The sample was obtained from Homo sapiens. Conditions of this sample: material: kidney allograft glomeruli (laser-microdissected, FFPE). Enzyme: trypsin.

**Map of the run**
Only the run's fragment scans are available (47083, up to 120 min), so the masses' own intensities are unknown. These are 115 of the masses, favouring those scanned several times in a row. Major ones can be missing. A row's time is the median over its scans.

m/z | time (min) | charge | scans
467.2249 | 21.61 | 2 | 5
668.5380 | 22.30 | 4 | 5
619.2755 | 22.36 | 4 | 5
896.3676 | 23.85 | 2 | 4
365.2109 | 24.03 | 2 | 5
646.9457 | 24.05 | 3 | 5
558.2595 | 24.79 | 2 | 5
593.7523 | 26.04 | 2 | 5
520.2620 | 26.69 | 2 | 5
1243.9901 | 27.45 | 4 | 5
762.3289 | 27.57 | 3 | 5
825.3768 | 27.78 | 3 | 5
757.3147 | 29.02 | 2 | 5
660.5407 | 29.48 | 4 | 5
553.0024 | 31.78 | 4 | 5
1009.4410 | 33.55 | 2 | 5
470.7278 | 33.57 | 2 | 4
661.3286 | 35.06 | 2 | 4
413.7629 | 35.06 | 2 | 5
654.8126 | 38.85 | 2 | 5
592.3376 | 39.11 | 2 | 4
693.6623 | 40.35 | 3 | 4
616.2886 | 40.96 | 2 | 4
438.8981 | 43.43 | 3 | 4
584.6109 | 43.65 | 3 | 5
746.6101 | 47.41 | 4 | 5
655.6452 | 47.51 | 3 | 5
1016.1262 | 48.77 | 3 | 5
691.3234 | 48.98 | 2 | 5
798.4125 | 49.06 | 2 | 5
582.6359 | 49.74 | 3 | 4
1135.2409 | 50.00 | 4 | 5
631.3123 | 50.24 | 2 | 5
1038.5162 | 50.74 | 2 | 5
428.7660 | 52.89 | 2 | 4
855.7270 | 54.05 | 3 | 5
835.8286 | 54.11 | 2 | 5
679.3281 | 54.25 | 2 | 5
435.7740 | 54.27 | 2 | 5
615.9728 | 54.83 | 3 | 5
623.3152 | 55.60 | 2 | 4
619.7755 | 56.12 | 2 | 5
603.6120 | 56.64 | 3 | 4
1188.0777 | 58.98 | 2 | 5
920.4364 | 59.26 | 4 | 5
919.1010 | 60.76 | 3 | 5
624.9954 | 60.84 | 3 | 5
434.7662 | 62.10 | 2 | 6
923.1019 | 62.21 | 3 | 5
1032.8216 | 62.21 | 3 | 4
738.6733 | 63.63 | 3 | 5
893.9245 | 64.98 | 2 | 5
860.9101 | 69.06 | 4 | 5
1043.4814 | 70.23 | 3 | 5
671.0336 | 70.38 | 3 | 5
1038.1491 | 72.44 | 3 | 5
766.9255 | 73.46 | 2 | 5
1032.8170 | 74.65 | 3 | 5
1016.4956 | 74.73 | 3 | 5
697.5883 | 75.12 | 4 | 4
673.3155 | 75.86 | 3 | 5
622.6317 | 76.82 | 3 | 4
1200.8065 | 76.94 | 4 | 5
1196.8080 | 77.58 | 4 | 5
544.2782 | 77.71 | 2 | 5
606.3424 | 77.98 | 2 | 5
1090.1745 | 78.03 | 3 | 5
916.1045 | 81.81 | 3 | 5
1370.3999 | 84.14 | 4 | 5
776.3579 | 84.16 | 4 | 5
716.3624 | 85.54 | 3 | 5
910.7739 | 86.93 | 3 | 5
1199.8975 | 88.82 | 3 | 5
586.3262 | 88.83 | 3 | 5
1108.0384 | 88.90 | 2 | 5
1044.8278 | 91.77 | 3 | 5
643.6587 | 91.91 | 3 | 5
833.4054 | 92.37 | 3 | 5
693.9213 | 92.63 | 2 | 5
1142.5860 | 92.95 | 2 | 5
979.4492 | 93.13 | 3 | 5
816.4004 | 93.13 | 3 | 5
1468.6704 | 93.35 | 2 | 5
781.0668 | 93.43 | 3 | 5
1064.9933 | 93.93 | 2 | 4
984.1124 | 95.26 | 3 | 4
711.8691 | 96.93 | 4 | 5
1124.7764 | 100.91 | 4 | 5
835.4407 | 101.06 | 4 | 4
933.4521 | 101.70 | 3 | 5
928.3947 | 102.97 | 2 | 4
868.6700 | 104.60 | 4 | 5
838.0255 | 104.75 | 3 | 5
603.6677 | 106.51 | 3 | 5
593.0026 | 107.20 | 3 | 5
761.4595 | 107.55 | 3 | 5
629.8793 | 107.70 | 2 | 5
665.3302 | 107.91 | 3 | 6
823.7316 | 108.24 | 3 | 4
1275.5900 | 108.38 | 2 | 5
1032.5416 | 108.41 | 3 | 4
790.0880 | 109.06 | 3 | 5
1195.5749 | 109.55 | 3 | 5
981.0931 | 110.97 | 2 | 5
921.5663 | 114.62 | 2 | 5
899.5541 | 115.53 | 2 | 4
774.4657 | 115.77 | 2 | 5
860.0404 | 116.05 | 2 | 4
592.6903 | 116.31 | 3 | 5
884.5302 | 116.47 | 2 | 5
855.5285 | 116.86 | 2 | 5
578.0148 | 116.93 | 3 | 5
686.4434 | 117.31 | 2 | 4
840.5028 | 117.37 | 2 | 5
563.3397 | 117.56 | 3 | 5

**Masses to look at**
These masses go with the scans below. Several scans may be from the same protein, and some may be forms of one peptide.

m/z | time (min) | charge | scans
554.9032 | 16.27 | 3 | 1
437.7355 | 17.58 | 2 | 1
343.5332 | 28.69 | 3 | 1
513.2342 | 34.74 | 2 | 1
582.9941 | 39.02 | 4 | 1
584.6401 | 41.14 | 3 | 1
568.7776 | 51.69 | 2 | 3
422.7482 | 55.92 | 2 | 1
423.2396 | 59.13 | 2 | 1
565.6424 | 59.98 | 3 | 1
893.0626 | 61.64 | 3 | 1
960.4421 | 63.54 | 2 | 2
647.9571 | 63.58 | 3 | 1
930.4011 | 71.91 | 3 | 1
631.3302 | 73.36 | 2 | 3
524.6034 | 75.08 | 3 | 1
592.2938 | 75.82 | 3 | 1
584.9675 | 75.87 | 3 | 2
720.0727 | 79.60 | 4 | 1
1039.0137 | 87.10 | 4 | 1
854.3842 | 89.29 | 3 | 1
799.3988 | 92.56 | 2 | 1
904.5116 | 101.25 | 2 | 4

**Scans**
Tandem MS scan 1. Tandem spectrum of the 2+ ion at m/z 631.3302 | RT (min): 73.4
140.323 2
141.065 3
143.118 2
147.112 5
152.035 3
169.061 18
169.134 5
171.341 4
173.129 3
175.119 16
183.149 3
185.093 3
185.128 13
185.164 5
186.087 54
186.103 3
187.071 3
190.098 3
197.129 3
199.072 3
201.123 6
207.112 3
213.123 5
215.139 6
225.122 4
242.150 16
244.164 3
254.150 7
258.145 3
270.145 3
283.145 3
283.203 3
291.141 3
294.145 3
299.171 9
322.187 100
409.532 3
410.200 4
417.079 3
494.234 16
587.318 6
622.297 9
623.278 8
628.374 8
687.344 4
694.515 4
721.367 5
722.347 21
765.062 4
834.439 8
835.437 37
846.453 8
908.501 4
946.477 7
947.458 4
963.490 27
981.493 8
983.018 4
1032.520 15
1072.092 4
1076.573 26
First choice: GQLQLVEGN[Deamidated]FR - high, 99%
Protein: Laminin subunit alpha-5 (LAMA5, O15230)
Peak assignments:
b(2)-NH3 169.061
y(1) 175.119
b(2) 186.087
internal EG 187.071
internal QL 242.150
b(3) 299.171
y(2) 322.187
b(4)-NH3 410.200
y(4) 494.234
y(5) 623.278
y(6) 722.347
y(7) 835.437
y(8) 963.490
y(9) 1076.573

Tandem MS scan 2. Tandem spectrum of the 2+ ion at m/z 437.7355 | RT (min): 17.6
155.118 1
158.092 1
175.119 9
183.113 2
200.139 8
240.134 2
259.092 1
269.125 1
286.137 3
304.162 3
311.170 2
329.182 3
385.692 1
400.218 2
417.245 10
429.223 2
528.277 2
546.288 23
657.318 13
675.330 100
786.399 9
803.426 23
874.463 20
First choice: AKEELER - high, 98%
Protein: Laminin subunit alpha-5 (LAMA5, O15230) (or a close relative)
Peak assignments:
y(1)-NH3 158.092
y(1) 175.119
b(2)-NH3 183.113
b(2) 200.139
internal EE 259.092
y(2) 304.162
b(3)-H2O 311.170
b(3) 329.182
y(3)-NH3 400.218
y(3) 417.245
parent-NH3++ 429.223
y(4)-H2O 528.277
y(4) 546.288
y(5)-H2O 657.318
y(5) 675.330
y(6)-NH3 786.399
y(6) 803.426
parent 874.463

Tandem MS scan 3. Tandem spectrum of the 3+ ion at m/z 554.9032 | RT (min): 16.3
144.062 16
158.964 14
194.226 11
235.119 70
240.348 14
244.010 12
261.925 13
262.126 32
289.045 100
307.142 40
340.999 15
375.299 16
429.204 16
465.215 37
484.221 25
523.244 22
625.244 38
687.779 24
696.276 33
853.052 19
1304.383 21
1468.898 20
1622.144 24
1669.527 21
First choice: C[Carbamidomethyl]KPHVC[Carbamidomethyl]GQAC[Carbamidomethyl]ASC[Carbamidomethyl]K - fairly high, 90%
Protein: Laminin subunit alpha-5 (LAMA5, O15230)
Peak assignments:
b(4)++ 262.126
y(2) 307.142
y(4) 465.215
b(8)++ 484.221
b(4) 523.244
y(5) 625.244
y(12)++ 687.779
y(6) 696.276

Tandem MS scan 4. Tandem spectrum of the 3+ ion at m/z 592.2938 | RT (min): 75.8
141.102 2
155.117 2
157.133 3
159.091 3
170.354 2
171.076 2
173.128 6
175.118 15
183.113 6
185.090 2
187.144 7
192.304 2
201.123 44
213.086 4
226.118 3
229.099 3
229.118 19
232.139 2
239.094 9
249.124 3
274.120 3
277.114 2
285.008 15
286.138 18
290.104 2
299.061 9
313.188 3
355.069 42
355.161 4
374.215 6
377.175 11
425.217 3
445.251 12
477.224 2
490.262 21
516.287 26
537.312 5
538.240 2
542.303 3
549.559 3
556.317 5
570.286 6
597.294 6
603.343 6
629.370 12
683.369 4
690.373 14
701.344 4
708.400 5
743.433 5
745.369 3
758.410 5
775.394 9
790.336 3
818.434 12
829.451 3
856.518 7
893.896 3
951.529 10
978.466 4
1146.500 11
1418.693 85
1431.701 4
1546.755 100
First choice: DLGAPQAAAEAELAAAQR + a sodium ion in place of a proton (+21.982 Da) (site open) - fairly high, 90%
Protein: Laminin subunit alpha-5 (LAMA5, O15230)
Peak assignments:
y(1) 175.118
a(2) 201.123
internal PQ 226.118
b(2) 229.118
b(3) 286.138
y(3) 374.215
y(4) 445.251
y(5) 516.287
y(12)++ 597.294
y(6) 629.370
y(14)-NH3++ 701.344
y(15)++ 745.369
y(7) 758.410
y(8) 829.451
b(12) 1146.500
y(14) 1418.693
y(16) 1546.755

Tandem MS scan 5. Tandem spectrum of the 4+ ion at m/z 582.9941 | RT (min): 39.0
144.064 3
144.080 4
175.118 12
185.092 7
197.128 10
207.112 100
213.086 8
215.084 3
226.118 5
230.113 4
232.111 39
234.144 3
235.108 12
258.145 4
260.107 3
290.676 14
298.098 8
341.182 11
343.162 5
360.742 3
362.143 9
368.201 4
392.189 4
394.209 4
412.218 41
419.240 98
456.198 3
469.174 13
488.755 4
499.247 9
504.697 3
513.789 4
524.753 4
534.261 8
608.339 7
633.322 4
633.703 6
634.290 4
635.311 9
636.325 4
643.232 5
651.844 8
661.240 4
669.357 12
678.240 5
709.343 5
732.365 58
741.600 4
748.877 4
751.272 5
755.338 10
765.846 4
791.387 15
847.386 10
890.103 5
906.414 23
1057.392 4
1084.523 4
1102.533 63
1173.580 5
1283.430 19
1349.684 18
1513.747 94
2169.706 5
First choice: C[Carbamidomethyl]VC[Carbamidomethyl]HGHADAC[Carbamidomethyl]DAKDPTDPFR - high, 99%
Protein: Laminin subunit alpha-5 (LAMA5, O15230)
Peak assignments:
y(1) 175.118
a(2) 232.111
b(2) 260.107
internal KDP 341.182
internal AKDP 412.218
y(3) 419.240
b(8)++ 469.174
b(9)++ 504.697
y(4) 534.261
y(5) 635.311
y(6) 732.365
b(6) 751.272
y(7) 847.386
b(11) 1283.430

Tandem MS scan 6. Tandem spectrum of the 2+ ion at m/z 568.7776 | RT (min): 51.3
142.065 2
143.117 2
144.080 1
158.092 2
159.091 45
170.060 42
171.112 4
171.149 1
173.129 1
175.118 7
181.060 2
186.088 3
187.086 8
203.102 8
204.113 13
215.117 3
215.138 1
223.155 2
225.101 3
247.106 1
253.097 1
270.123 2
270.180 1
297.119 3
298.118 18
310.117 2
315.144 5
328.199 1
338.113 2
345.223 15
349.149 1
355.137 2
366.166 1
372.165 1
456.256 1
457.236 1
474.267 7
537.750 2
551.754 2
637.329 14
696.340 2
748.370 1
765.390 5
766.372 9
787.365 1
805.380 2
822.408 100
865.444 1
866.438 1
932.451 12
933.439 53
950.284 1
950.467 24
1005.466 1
First choice: WQGQYEGLR - high, 99%
Protein: Laminin subunit alpha-5 (LAMA5, O15230)
Peak assignments:
internal GL-CO 143.117
y(1)-NH3 158.092
imm W 159.091
internal GL 171.112
y(1) 175.118
internal QG 186.088
b(2)-NH3 298.118
b(2) 315.144
y(3)-NH3 328.199
y(3) 345.223
internal GQY 349.149
b(3)-NH3 355.137
b(3) 372.165
y(4)-H2O 456.256
y(4)-NH3 457.236
y(4) 474.267
y(5) 637.329
y(6) 765.390
y(7)-NH3 805.380
y(7) 822.408
y(8)-H2O 932.451
y(8)-NH3 933.439
y(8) 950.467

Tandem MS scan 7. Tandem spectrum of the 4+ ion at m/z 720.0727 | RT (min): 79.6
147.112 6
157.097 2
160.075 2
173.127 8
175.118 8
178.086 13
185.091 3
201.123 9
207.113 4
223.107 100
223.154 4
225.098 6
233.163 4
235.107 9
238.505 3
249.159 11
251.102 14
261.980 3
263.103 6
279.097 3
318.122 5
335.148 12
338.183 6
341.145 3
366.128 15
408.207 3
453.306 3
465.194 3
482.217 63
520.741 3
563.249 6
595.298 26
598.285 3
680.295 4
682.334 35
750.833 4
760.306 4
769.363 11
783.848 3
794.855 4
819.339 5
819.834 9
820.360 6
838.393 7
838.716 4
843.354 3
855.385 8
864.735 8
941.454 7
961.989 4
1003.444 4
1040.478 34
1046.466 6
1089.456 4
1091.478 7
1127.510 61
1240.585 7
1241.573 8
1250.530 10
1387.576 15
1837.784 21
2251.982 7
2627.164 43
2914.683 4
First choice: SYDFISHC[Carbamidomethyl]AAQGYHISPSSSSLFC[Carbamidomethyl]R - high, 99%
Protein: Laminin subunit alpha-5 (LAMA5, O15230)
Peak assignments:
internal SP-CO 157.097
internal IS-CO 173.127
y(1) 175.118
internal SP 185.091
internal IS 201.123
a(2) 223.107
internal SH 225.098
internal DF-CO 235.107
b(2) 251.102
internal DF 263.103
internal YD 279.097
y(2)-NH3 318.122
y(2) 335.148
internal ISH 338.183
b(3) 366.128
y(3)-NH3 465.194
y(3) 482.217
y(9)++ 520.741
y(4) 595.298
y(5) 682.334
y(6) 769.363
b(14)++ 819.339
b(14)++ isotope 819.834
y(9) 1040.478
b(20)-H2O++ 1089.456
y(10) 1127.510
y(11) 1240.585
b(16) 1837.784
y(20) 2251.982
y(23) 2627.164

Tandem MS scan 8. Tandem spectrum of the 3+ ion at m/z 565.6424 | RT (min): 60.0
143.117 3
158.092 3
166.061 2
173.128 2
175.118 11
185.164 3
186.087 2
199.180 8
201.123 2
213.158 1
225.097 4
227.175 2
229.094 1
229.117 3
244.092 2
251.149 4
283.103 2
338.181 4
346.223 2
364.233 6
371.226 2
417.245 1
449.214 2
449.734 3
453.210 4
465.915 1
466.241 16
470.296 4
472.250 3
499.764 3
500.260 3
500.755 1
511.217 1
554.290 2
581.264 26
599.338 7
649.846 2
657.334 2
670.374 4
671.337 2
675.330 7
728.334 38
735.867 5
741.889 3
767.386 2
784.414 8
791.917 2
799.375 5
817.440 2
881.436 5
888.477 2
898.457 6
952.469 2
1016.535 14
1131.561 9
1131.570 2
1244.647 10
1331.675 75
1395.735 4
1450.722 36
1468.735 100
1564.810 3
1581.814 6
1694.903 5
Compared with scan 2, this peptide measures about 820.45 Da heavier. Recurring here: that scan's y(1), y(3) and y(5).
First choice: LLHSLDQAK[Methyl]EELER - fairly high, 85%
Protein: Laminin subunit alpha-5 (LAMA5, O15230)
Peak assignments:
y(1)-NH3 158.092
internal SL-CO 173.128
y(1) 175.118
a(2) 199.180
internal SL 201.123
internal HS 225.097
b(2) 227.175
internal LD 229.117
internal DQ 244.092
internal LH 251.149
internal LHS 338.181
b(3)-H2O 346.223
b(3) 364.233
y(3) 417.245
internal HSLD 453.210
y(8)-H2O++ 499.764
y(8)-NH3++ 500.260
y(11)-H2O++ 657.334
y(5) 675.330
y(6) 817.440
y(7) 888.477
y(8) 1016.535
y(9) 1131.561
y(10) 1244.647
y(11) 1331.675
y(12)-H2O 1450.722
y(12) 1468.735
y(13) 1581.814
parent 1694.903

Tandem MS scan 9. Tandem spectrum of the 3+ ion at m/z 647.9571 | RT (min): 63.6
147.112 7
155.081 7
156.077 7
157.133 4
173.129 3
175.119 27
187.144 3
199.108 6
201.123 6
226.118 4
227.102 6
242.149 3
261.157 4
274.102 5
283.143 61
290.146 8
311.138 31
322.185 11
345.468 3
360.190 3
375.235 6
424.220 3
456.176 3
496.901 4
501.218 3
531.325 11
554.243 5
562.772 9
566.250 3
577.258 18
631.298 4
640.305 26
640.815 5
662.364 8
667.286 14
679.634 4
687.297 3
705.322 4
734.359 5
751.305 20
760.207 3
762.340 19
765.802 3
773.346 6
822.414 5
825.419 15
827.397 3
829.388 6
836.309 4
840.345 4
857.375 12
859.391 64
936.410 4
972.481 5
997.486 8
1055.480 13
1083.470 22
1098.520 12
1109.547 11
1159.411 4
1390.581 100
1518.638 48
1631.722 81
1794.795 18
First choice: FYLQGPEPEPGQGTEDR with a sodium ion in place of a proton (+21.982 Da); the site is not settled - fairly high, 90%
Protein: Laminin subunit alpha-5 (LAMA5, O15230)
Peak assignments:
internal GP 155.081
y(1) 175.119
internal PE-CO 199.108
internal PE 227.102
internal LQ 242.149
a(2) 283.143
y(2) 290.146
b(2) 311.138
b(3) 424.220
y(10)++ 554.243
y(5) 577.258
y(12)++ 667.286
y(6)-H2O 687.297
y(6) 705.322
y(14)-NH3++ 751.305
y(7) 762.340
y(8) 859.391
a(9) 1055.480
b(9) 1083.470
y(13) 1390.581
y(14) 1518.638
y(15) 1631.722
y(16) 1794.795

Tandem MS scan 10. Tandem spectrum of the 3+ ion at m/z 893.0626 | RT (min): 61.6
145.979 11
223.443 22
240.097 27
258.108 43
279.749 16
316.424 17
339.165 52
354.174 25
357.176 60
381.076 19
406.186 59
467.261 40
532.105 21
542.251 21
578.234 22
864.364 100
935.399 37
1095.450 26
First choice: EQVLPAGQIVNC[Carbamidomethyl]DC[Carbamidomethyl]SAAGTQGN[Deamidated]AC[Carbamidomethyl]R - fairly high, 90%
Protein: Laminin subunit alpha-5 (LAMA5, O15230)
Peak assignments:
b(2)-H2O 240.097
b(2) 258.108
b(3)-H2O 339.165
internal PAGQ 354.174
b(3) 357.176
y(3) 406.186
internal PAGQI 467.261
y(5) 578.234
y(8) 864.364
y(9) 935.399
y(21)-H2O++ 1095.450

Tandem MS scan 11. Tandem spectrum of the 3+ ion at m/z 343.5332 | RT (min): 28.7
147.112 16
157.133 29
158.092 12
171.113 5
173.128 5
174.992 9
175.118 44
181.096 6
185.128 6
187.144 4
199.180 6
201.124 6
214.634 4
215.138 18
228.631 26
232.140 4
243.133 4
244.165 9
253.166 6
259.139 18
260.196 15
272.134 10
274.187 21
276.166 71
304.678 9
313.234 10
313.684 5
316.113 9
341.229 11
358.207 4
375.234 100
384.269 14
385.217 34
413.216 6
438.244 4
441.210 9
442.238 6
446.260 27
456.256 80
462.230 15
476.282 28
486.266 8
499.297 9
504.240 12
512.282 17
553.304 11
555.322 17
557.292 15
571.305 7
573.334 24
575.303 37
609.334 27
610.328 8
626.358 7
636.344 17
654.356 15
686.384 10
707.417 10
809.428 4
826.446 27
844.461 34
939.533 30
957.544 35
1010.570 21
First choice: ALRDPTVTR - high, 99%
Protein: Laminin subunit alpha-5 (LAMA5, O15230)
Peak assignments:
a(2) 157.133
y(1)-NH3 158.092
internal TV-CO 173.128
y(1) 175.118
b(2) 185.128
internal TV 201.124
b(4)++ 228.631
y(2)-NH3 259.139
internal RD 272.134
y(2) 276.166
a(3) 313.234
b(3) 341.229
y(3)-NH3 358.207
y(3) 375.234
internal LRD 385.217
b(4)-H2O 438.244
b(4) 456.256
y(4) 476.282
b(5) 553.304
y(5)-H2O 555.322
y(5) 573.334
a(6) 626.358
b(6)-H2O 636.344
b(6) 654.356
y(7)-H2O 826.446
y(7) 844.461
y(8)-H2O 939.533
y(8) 957.544

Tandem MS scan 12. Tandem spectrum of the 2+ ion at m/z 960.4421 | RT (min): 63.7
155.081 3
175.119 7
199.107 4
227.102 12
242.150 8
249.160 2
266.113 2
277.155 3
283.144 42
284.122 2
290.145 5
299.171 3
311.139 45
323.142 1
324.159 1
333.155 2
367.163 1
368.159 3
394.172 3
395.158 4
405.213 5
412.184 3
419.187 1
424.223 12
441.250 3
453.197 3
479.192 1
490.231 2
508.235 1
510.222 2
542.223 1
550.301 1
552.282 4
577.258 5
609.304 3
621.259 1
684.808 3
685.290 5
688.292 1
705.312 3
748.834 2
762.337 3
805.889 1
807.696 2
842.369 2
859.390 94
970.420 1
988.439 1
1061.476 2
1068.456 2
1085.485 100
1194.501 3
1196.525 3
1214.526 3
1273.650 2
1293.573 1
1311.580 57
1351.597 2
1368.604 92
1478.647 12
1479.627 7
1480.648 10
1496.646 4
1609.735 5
Compared with scan 9, the neutral mass is about 21.98 Da lighter. The peaks in common include scan 9's b(2), b(3), y(1), y(2), y(5), y(6), y(7) and y(8). Shifted by that mass: that scan's y(13) to 1368.604, y(15) to 1609.735.
First choice: FYLQGPEPEPGQGTEDR - high, 99%
Protein: Laminin subunit alpha-5 (LAMA5, O15230)
Peak assignments:
internal GP 155.081
y(1) 175.119
internal PE-CO 199.107
internal PE 227.102
internal LQ 242.150
internal YL-CO 249.160
internal GPE-H2O 266.113
internal YL 277.155
a(2) 283.144
internal GPE 284.122
y(2) 290.145
internal LQG 299.171
b(2) 311.139
internal YLQ 405.213
internal QGPE 412.184
y(3) 419.187
b(3) 424.223
internal PEPE 453.197
b(4) 552.282
y(5) 577.258
b(5) 609.304
y(13)++ 684.808
y(6)-NH3 688.292
y(6) 705.312
y(14)++ 748.834
y(7) 762.337
y(8)-NH3 842.369
y(8) 859.390
y(9)-H2O 970.420
y(9) 988.439
y(10)-NH3 1068.456
y(10) 1085.485
y(11)-H2O 1196.525
y(11) 1214.526
y(12)-H2O 1293.573
y(12) 1311.580
y(13) 1368.604
y(14)-H2O 1478.647
y(14)-NH3 1479.627
y(15) 1609.735

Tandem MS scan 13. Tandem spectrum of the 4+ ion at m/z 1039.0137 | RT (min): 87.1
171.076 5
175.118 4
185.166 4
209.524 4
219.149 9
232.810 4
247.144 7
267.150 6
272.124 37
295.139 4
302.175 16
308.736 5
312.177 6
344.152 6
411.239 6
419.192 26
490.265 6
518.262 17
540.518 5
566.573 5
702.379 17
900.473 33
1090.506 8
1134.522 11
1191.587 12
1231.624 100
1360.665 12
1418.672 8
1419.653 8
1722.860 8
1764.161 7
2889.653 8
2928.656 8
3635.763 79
First choice: GDVFVPM[Oxidation]ESRPDVVLQGNQM[Oxidation]SITFLEPAYPTPGHVHR - fairly high, 90%
Protein: Laminin subunit alpha-5 (LAMA5, O15230)
Peak assignments:
y(1) 175.118
internal VF-CO 219.149
internal VF 247.144
b(3) 272.124
y(2) 312.177
y(3) 411.239
b(4) 419.192
a(5) 490.265
b(5) 518.262
y(6) 702.379
y(8) 900.473
b(10) 1134.522
y(11) 1231.624
y(12) 1360.665
y(32) 3635.763

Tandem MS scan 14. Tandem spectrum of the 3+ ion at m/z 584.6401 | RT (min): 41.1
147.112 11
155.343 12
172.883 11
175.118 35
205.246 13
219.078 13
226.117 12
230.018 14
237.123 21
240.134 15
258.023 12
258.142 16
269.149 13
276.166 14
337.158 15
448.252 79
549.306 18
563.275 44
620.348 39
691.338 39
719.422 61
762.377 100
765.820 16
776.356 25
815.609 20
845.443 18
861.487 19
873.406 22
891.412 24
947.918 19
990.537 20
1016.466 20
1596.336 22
First choice: IAHAK[Formyl]AVAAEAQDTATR - fairly high, 90%
Protein: Laminin subunit alpha-5 (LAMA5, O15230)
Peak assignments:
y(1) 175.118
y(2) 276.166
y(4) 448.252
b(5) 549.306
y(5) 563.275
b(6) 620.348
y(6) 691.338
b(7) 719.422
y(7) 762.377
b(9) 861.487
y(8)-H2O 873.406
y(8) 891.412
b(10) 990.537
y(10)-NH3 1016.466

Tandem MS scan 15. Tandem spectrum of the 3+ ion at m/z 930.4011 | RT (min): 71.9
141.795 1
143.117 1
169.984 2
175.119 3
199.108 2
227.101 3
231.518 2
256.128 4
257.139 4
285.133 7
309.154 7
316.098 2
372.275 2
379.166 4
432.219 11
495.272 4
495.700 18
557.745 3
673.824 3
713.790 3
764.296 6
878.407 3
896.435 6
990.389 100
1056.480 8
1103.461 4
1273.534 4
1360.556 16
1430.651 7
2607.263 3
First choice: HFPLC[Carbamidomethyl]QLC[Carbamidomethyl]GC[Carbamidomethyl]SPAGTLPEGC[Carbamidomethyl]DEAGR - fairly high, 90%
Protein: Laminin subunit alpha-5 (LAMA5, O15230)
Peak assignments:
y(1) 175.119
internal PE-CO 199.108
internal PE 227.101
internal SPA 256.128
a(2) 257.139
b(2) 285.133
y(4) 432.219
b(4) 495.272
y(9)++ 495.700
y(7) 764.296
b(7) 896.435
y(9) 990.389
b(8) 1056.480
y(10) 1103.461
b(10) 1273.534
b(11) 1360.556

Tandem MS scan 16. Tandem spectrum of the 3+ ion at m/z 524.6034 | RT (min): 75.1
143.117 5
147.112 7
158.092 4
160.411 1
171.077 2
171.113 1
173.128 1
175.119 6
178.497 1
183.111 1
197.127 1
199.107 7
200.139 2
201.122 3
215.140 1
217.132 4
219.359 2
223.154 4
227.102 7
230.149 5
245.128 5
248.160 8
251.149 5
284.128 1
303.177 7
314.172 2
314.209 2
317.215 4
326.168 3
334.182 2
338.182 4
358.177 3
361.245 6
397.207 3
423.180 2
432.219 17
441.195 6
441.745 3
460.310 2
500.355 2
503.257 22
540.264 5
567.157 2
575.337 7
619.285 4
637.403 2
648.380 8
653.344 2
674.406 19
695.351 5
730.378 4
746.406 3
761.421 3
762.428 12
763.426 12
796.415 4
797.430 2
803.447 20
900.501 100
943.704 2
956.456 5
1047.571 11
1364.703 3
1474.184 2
First choice: SLHPPYFNLAEGAR - high, 99%
Protein: Laminin subunit alpha-5 (LAMA5, O15230)
Peak assignments:
y(1)-NH3 158.092
a(2) 173.128
y(1) 175.119
b(2)-H2O 183.111
b(2) 201.122
y(3) 303.177
b(3) 338.182
y(4) 432.219
y(5) 503.257
b(6) 695.351
y(7) 730.378
b(8) 956.456

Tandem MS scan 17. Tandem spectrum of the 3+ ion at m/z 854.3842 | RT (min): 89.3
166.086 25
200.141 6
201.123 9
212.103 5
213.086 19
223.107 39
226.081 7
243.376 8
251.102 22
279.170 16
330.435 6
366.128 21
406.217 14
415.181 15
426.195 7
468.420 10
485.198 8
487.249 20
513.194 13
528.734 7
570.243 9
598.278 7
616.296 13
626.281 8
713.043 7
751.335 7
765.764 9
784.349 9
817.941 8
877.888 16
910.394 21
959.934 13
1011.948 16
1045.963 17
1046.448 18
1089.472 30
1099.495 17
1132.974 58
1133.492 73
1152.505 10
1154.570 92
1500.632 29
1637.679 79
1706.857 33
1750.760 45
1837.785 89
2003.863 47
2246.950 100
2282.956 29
Relative to scan 7, the neutral mass is about 316.13 Da lighter. Recurring here: that scan's b(2), b(3) and b(16). Shifted by that mass: that scan's y(3) to 166.086 (y(1) here), y(4) to 279.170 (y(2) here).
First choice: SYDFISHC[Carbamidomethyl]AAQGYHISPSSSSLF - fairly high, 90%
Protein: Laminin subunit alpha-5 (LAMA5, O15230)
Peak assignments:
y(1) 166.086
internal IS 201.123
a(2) 223.107
b(2) 251.102
y(2) 279.170
b(3) 366.128
b(4) 513.194
b(5) 626.281
b(16)-H2O++ 910.394
b(19)-H2O++ 1045.963
b(19)-NH3++ 1046.448
b(20)-H2O++ 1089.472
b(21)-H2O++ 1132.974
b(13) 1500.632
b(14) 1637.679
b(15) 1750.760
b(16) 1837.785
b(18)-H2O 2003.863
b(21) 2282.956

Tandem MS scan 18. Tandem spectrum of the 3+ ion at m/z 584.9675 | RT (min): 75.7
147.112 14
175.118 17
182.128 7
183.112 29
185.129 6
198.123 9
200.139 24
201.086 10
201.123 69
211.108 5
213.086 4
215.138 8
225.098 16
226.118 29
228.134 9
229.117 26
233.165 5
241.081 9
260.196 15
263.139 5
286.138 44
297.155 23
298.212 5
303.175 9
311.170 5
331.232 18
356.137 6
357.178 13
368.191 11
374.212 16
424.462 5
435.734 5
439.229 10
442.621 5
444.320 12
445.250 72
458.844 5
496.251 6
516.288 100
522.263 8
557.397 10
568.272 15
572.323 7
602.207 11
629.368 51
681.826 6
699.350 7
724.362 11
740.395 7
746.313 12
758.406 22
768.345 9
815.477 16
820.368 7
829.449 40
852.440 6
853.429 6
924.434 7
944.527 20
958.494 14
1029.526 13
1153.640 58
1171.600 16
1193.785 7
Against scan 4, this peptide measures about 21.98 Da lighter. Recurring here: that scan's b(3), y(1), y(3), y(4), y(5), y(6), y(7) and y(8).
First choice: DLGAPQAAAEAELAAAQR - high, 99%
Protein: Laminin subunit alpha-5 (LAMA5, O15230)
Peak assignments:
y(1) 175.118
internal LA 185.129
internal PQ-CO 198.123
internal AE 201.086
a(2) 201.123
b(2)-H2O 211.108
internal PQ 226.118
b(2) 229.117
b(3) 286.138
internal APQ 297.155
y(2) 303.175
b(4) 357.178
internal APQA 368.191
y(3) 374.212
internal PQAAA 439.229
y(4) 445.250
y(5) 516.288
internal PQAAAE 568.272
y(6) 629.368
b(8) 724.362
y(7)-H2O 740.395
y(7) 758.406
y(8) 829.449
b(10) 924.434
y(9) 958.494
y(10) 1029.526
y(12) 1171.600

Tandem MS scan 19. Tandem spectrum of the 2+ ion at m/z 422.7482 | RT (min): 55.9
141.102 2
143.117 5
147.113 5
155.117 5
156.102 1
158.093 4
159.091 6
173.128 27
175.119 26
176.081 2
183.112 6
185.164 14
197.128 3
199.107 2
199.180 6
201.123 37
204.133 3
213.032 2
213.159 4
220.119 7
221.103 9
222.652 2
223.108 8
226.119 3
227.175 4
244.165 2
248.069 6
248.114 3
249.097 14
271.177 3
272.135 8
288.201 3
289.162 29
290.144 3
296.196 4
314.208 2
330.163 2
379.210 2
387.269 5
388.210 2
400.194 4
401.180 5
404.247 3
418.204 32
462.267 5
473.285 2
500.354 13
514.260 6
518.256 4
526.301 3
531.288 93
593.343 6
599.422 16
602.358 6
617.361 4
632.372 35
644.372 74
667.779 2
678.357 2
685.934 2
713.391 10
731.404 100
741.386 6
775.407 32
First choice: LSILENR - high, 99%
Protein: Laminin subunit alpha-5 (LAMA5, O15230)
Peak assignments:
y(1)-NH3 158.093
a(2) 173.128
y(1) 175.119
b(2)-H2O 183.112
internal IL-CO 199.180
b(2) 201.123
internal IL 227.175
y(2)-NH3 272.135
y(2) 289.162
b(3)-H2O 296.196
b(3) 314.208
y(3)-H2O 400.194
y(3)-NH3 401.180
y(3) 418.204
y(4)-NH3 514.260
y(4) 531.288
y(5) 644.372
y(6)-H2O 713.391
y(6) 731.404

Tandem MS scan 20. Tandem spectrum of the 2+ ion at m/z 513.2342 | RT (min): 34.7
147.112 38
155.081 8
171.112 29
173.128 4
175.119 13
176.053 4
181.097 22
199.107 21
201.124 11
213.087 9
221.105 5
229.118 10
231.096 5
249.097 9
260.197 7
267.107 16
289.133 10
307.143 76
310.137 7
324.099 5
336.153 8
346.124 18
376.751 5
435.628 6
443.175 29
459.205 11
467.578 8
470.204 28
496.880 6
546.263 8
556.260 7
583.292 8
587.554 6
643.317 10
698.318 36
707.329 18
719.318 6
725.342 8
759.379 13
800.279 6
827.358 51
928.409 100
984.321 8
First choice: PTEDLYC[Carbamidomethyl]K - high, 99%
Protein: Laminin subunit alpha-5 (LAMA5, O15230)
Peak assignments:
y(1) 147.112
a(2) 171.112
b(2)-H2O 181.097
b(2) 199.107
internal DL-CO 201.124
internal TE-H2O 213.087
internal DL 229.118
internal TE 231.096
y(2)-H2O 289.133
y(2) 307.143
b(3)-H2O 310.137
internal YC[Carbamidomethyl] 324.099
internal TED 346.124
b(4) 443.175
internal TEDL 459.205
y(3) 470.204
b(5) 556.260
y(4) 583.292
y(5) 698.318
b(6) 719.318
y(6) 827.358
y(7) 928.409

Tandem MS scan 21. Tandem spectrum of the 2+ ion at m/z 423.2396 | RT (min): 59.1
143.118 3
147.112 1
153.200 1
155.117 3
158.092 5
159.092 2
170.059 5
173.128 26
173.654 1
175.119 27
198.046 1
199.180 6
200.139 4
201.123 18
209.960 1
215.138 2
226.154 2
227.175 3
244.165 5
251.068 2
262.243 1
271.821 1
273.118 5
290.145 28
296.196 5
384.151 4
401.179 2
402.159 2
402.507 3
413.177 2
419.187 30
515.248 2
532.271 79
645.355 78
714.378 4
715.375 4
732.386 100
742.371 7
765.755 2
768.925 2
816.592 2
Relative to scan 19, the neutral mass is about 0.98 Da heavier. Shared peaks include scan 19's b(2) and y(1). Moved by the same mass: that scan's y(2) to 290.145, y(3) to 419.187, y(4) to 532.271, y(5) to 645.355, y(6) to 732.386.
First choice: LSILEN[Deamidated]R - high, 99%
Protein: Laminin subunit alpha-5 (LAMA5, O15230)
Peak assignments:
y(1)-NH3 158.092
a(2) 173.128
y(1) 175.119
internal IL-CO 199.180
b(2) 201.123
internal IL 227.175
y(2)-NH3 273.118
y(2) 290.145
b(3)-H2O 296.196
y(3)-H2O 401.179
y(3)-NH3 402.159
y(3) 419.187
y(4)-NH3 515.248
y(4) 532.271
y(5) 645.355
y(6)-H2O 714.378
y(6) 732.386

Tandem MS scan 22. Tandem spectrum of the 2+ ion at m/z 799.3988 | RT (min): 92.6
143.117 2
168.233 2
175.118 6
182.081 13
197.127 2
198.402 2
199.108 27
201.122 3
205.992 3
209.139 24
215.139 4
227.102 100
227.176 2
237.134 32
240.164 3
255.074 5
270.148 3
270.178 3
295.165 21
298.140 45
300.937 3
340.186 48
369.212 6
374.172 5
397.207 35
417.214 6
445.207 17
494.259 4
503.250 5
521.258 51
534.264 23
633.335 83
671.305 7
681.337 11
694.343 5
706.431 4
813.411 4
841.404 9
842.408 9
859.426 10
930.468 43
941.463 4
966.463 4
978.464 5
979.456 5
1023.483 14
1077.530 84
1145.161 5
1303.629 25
First choice: HVPEAVPEAFPELY - high, 99%
Protein: Laminin subunit alpha-5 (LAMA5, O15230)
Peak assignments:
y(1) 182.081
internal VP 197.127
internal PE-CO 199.108
a(2) 209.139
internal PE 227.102
b(2) 237.134
y(2) 295.165
internal PEA 298.140
internal PEL 340.186
internal FPE 374.172
internal VPEA 397.207
internal PEAF 445.207
internal PEAVP 494.259
y(4)-H2O 503.250
y(4) 521.258
b(5) 534.264
b(6) 633.335
internal PEAFPE 671.305
b(8) 859.426
b(9) 930.468
b(10) 1077.530
b(12) 1303.629

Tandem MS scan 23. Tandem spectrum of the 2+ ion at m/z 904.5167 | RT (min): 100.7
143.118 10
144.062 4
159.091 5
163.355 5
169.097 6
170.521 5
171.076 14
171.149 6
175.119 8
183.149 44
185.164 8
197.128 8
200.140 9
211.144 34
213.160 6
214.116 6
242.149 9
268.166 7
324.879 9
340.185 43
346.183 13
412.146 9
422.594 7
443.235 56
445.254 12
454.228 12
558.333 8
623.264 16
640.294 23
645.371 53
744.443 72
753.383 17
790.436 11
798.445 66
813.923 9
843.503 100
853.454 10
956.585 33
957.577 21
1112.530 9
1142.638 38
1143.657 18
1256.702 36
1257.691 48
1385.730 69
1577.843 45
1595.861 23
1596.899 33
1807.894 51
First choice: IVPLENGEIVVSLVNGR - high, 99%
Protein: Laminin subunit alpha-5 (LAMA5, O15230)
Peak assignments:
y(1) 175.119
internal PL-CO 183.149
a(2) 185.164
internal VP 197.128
internal PL 211.144
b(2) 213.160
internal PLE 340.185
y(3) 346.183
y(4) 445.254
internal PLEN 454.228
y(5) 558.333
internal PLENGE 640.294
y(6) 645.371
y(7) 744.443
y(15)++ 798.445
y(8) 843.503
y(9) 956.585
y(11) 1142.638
y(12) 1256.702
y(13) 1385.730
y(15)-H2O 1577.843
y(15) 1595.861

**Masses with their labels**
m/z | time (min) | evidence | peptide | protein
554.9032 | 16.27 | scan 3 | C[Carbamidomethyl]KPHVC[Carbamidomethyl]GQAC[Carbamidomethyl]ASC[Carbamidomethyl]K | LAMA5
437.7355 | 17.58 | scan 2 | AKEELER | LAMA5 (or a close relative)
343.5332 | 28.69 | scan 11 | ALRDPTVTR | LAMA5
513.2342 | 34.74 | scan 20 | PTEDLYC[Carbamidomethyl]K | LAMA5
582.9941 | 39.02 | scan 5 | C[Carbamidomethyl]VC[Carbamidomethyl]HGHADAC[Carbamidomethyl]DAKDPTDPFR | LAMA5
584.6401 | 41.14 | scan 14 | IAHAK[Formyl]AVAAEAQDTATR | LAMA5
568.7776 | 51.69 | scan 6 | WQGQYEGLR | LAMA5
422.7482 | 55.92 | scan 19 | LSILENR | LAMA5
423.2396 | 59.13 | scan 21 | LSILEN[Deamidated]R | LAMA5
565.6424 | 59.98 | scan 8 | LLHSLDQAK[Methyl]EELER | LAMA5
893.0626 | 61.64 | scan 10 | EQVLPAGQIVNC[Carbamidomethyl]DC[Carbamidomethyl]SAAGTQGN[Deamidated]AC[Carbamidomethyl]R | LAMA5
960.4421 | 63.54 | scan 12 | FYLQGPEPEPGQGTEDR | LAMA5
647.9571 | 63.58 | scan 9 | FYLQGPEPEPGQGTEDR with a sodium ion in place of a proton (+21.982 Da) (unlocalised) | LAMA5
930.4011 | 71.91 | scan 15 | HFPLC[Carbamidomethyl]QLC[Carbamidomethyl]GC[Carbamidomethyl]SPAGTLPEGC[Carbamidomethyl]DEAGR | LAMA5
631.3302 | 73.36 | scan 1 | GQLQLVEGN[Deamidated]FR | LAMA5
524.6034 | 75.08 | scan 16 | SLHPPYFNLAEGAR | LAMA5
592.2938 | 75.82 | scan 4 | DLGAPQAAAEAELAAAQR with a sodium ion in place of a proton (+21.982 Da); the site is not settled | LAMA5
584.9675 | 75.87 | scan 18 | DLGAPQAAAEAELAAAQR | LAMA5
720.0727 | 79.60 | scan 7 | SYDFISHC[Carbamidomethyl]AAQGYHISPSSSSLFC[Carbamidomethyl]R | LAMA5
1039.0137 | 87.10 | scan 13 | GDVFVPM[Oxidation]ESRPDVVLQGNQM[Oxidation]SITFLEPAYPTPGHVHR | LAMA5
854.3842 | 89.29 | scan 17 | SYDFISHC[Carbamidomethyl]AAQGYHISPSSSSLF | LAMA5
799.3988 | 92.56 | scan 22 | HVPEAVPEAFPELY | LAMA5
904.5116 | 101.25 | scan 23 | IVPLENGEIVVSLVNGR | LAMA5

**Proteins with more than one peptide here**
- Scans 1, 2, 3, 4, 5, 6, 7, 8, 9, 10, 11, 12, 13, 14, 15, 16, 17, 18, 19, 20, 21, 22 and 23: 20 peptides of Laminin subunit alpha-5 (LAMA5, O15230). These scans cover residues 44-57, 76-83, 222-238, 277-285, 300-319, 483-507, 580-604, 799-812, 1397-1421, 1680-1693, 1723-1770, 2330-2347, 2443-2456, 2629-2645, 2660-2668, 2697-2703 and 2764-2780 of its 3695 residues. 1 of the peptides could also come from a close relative.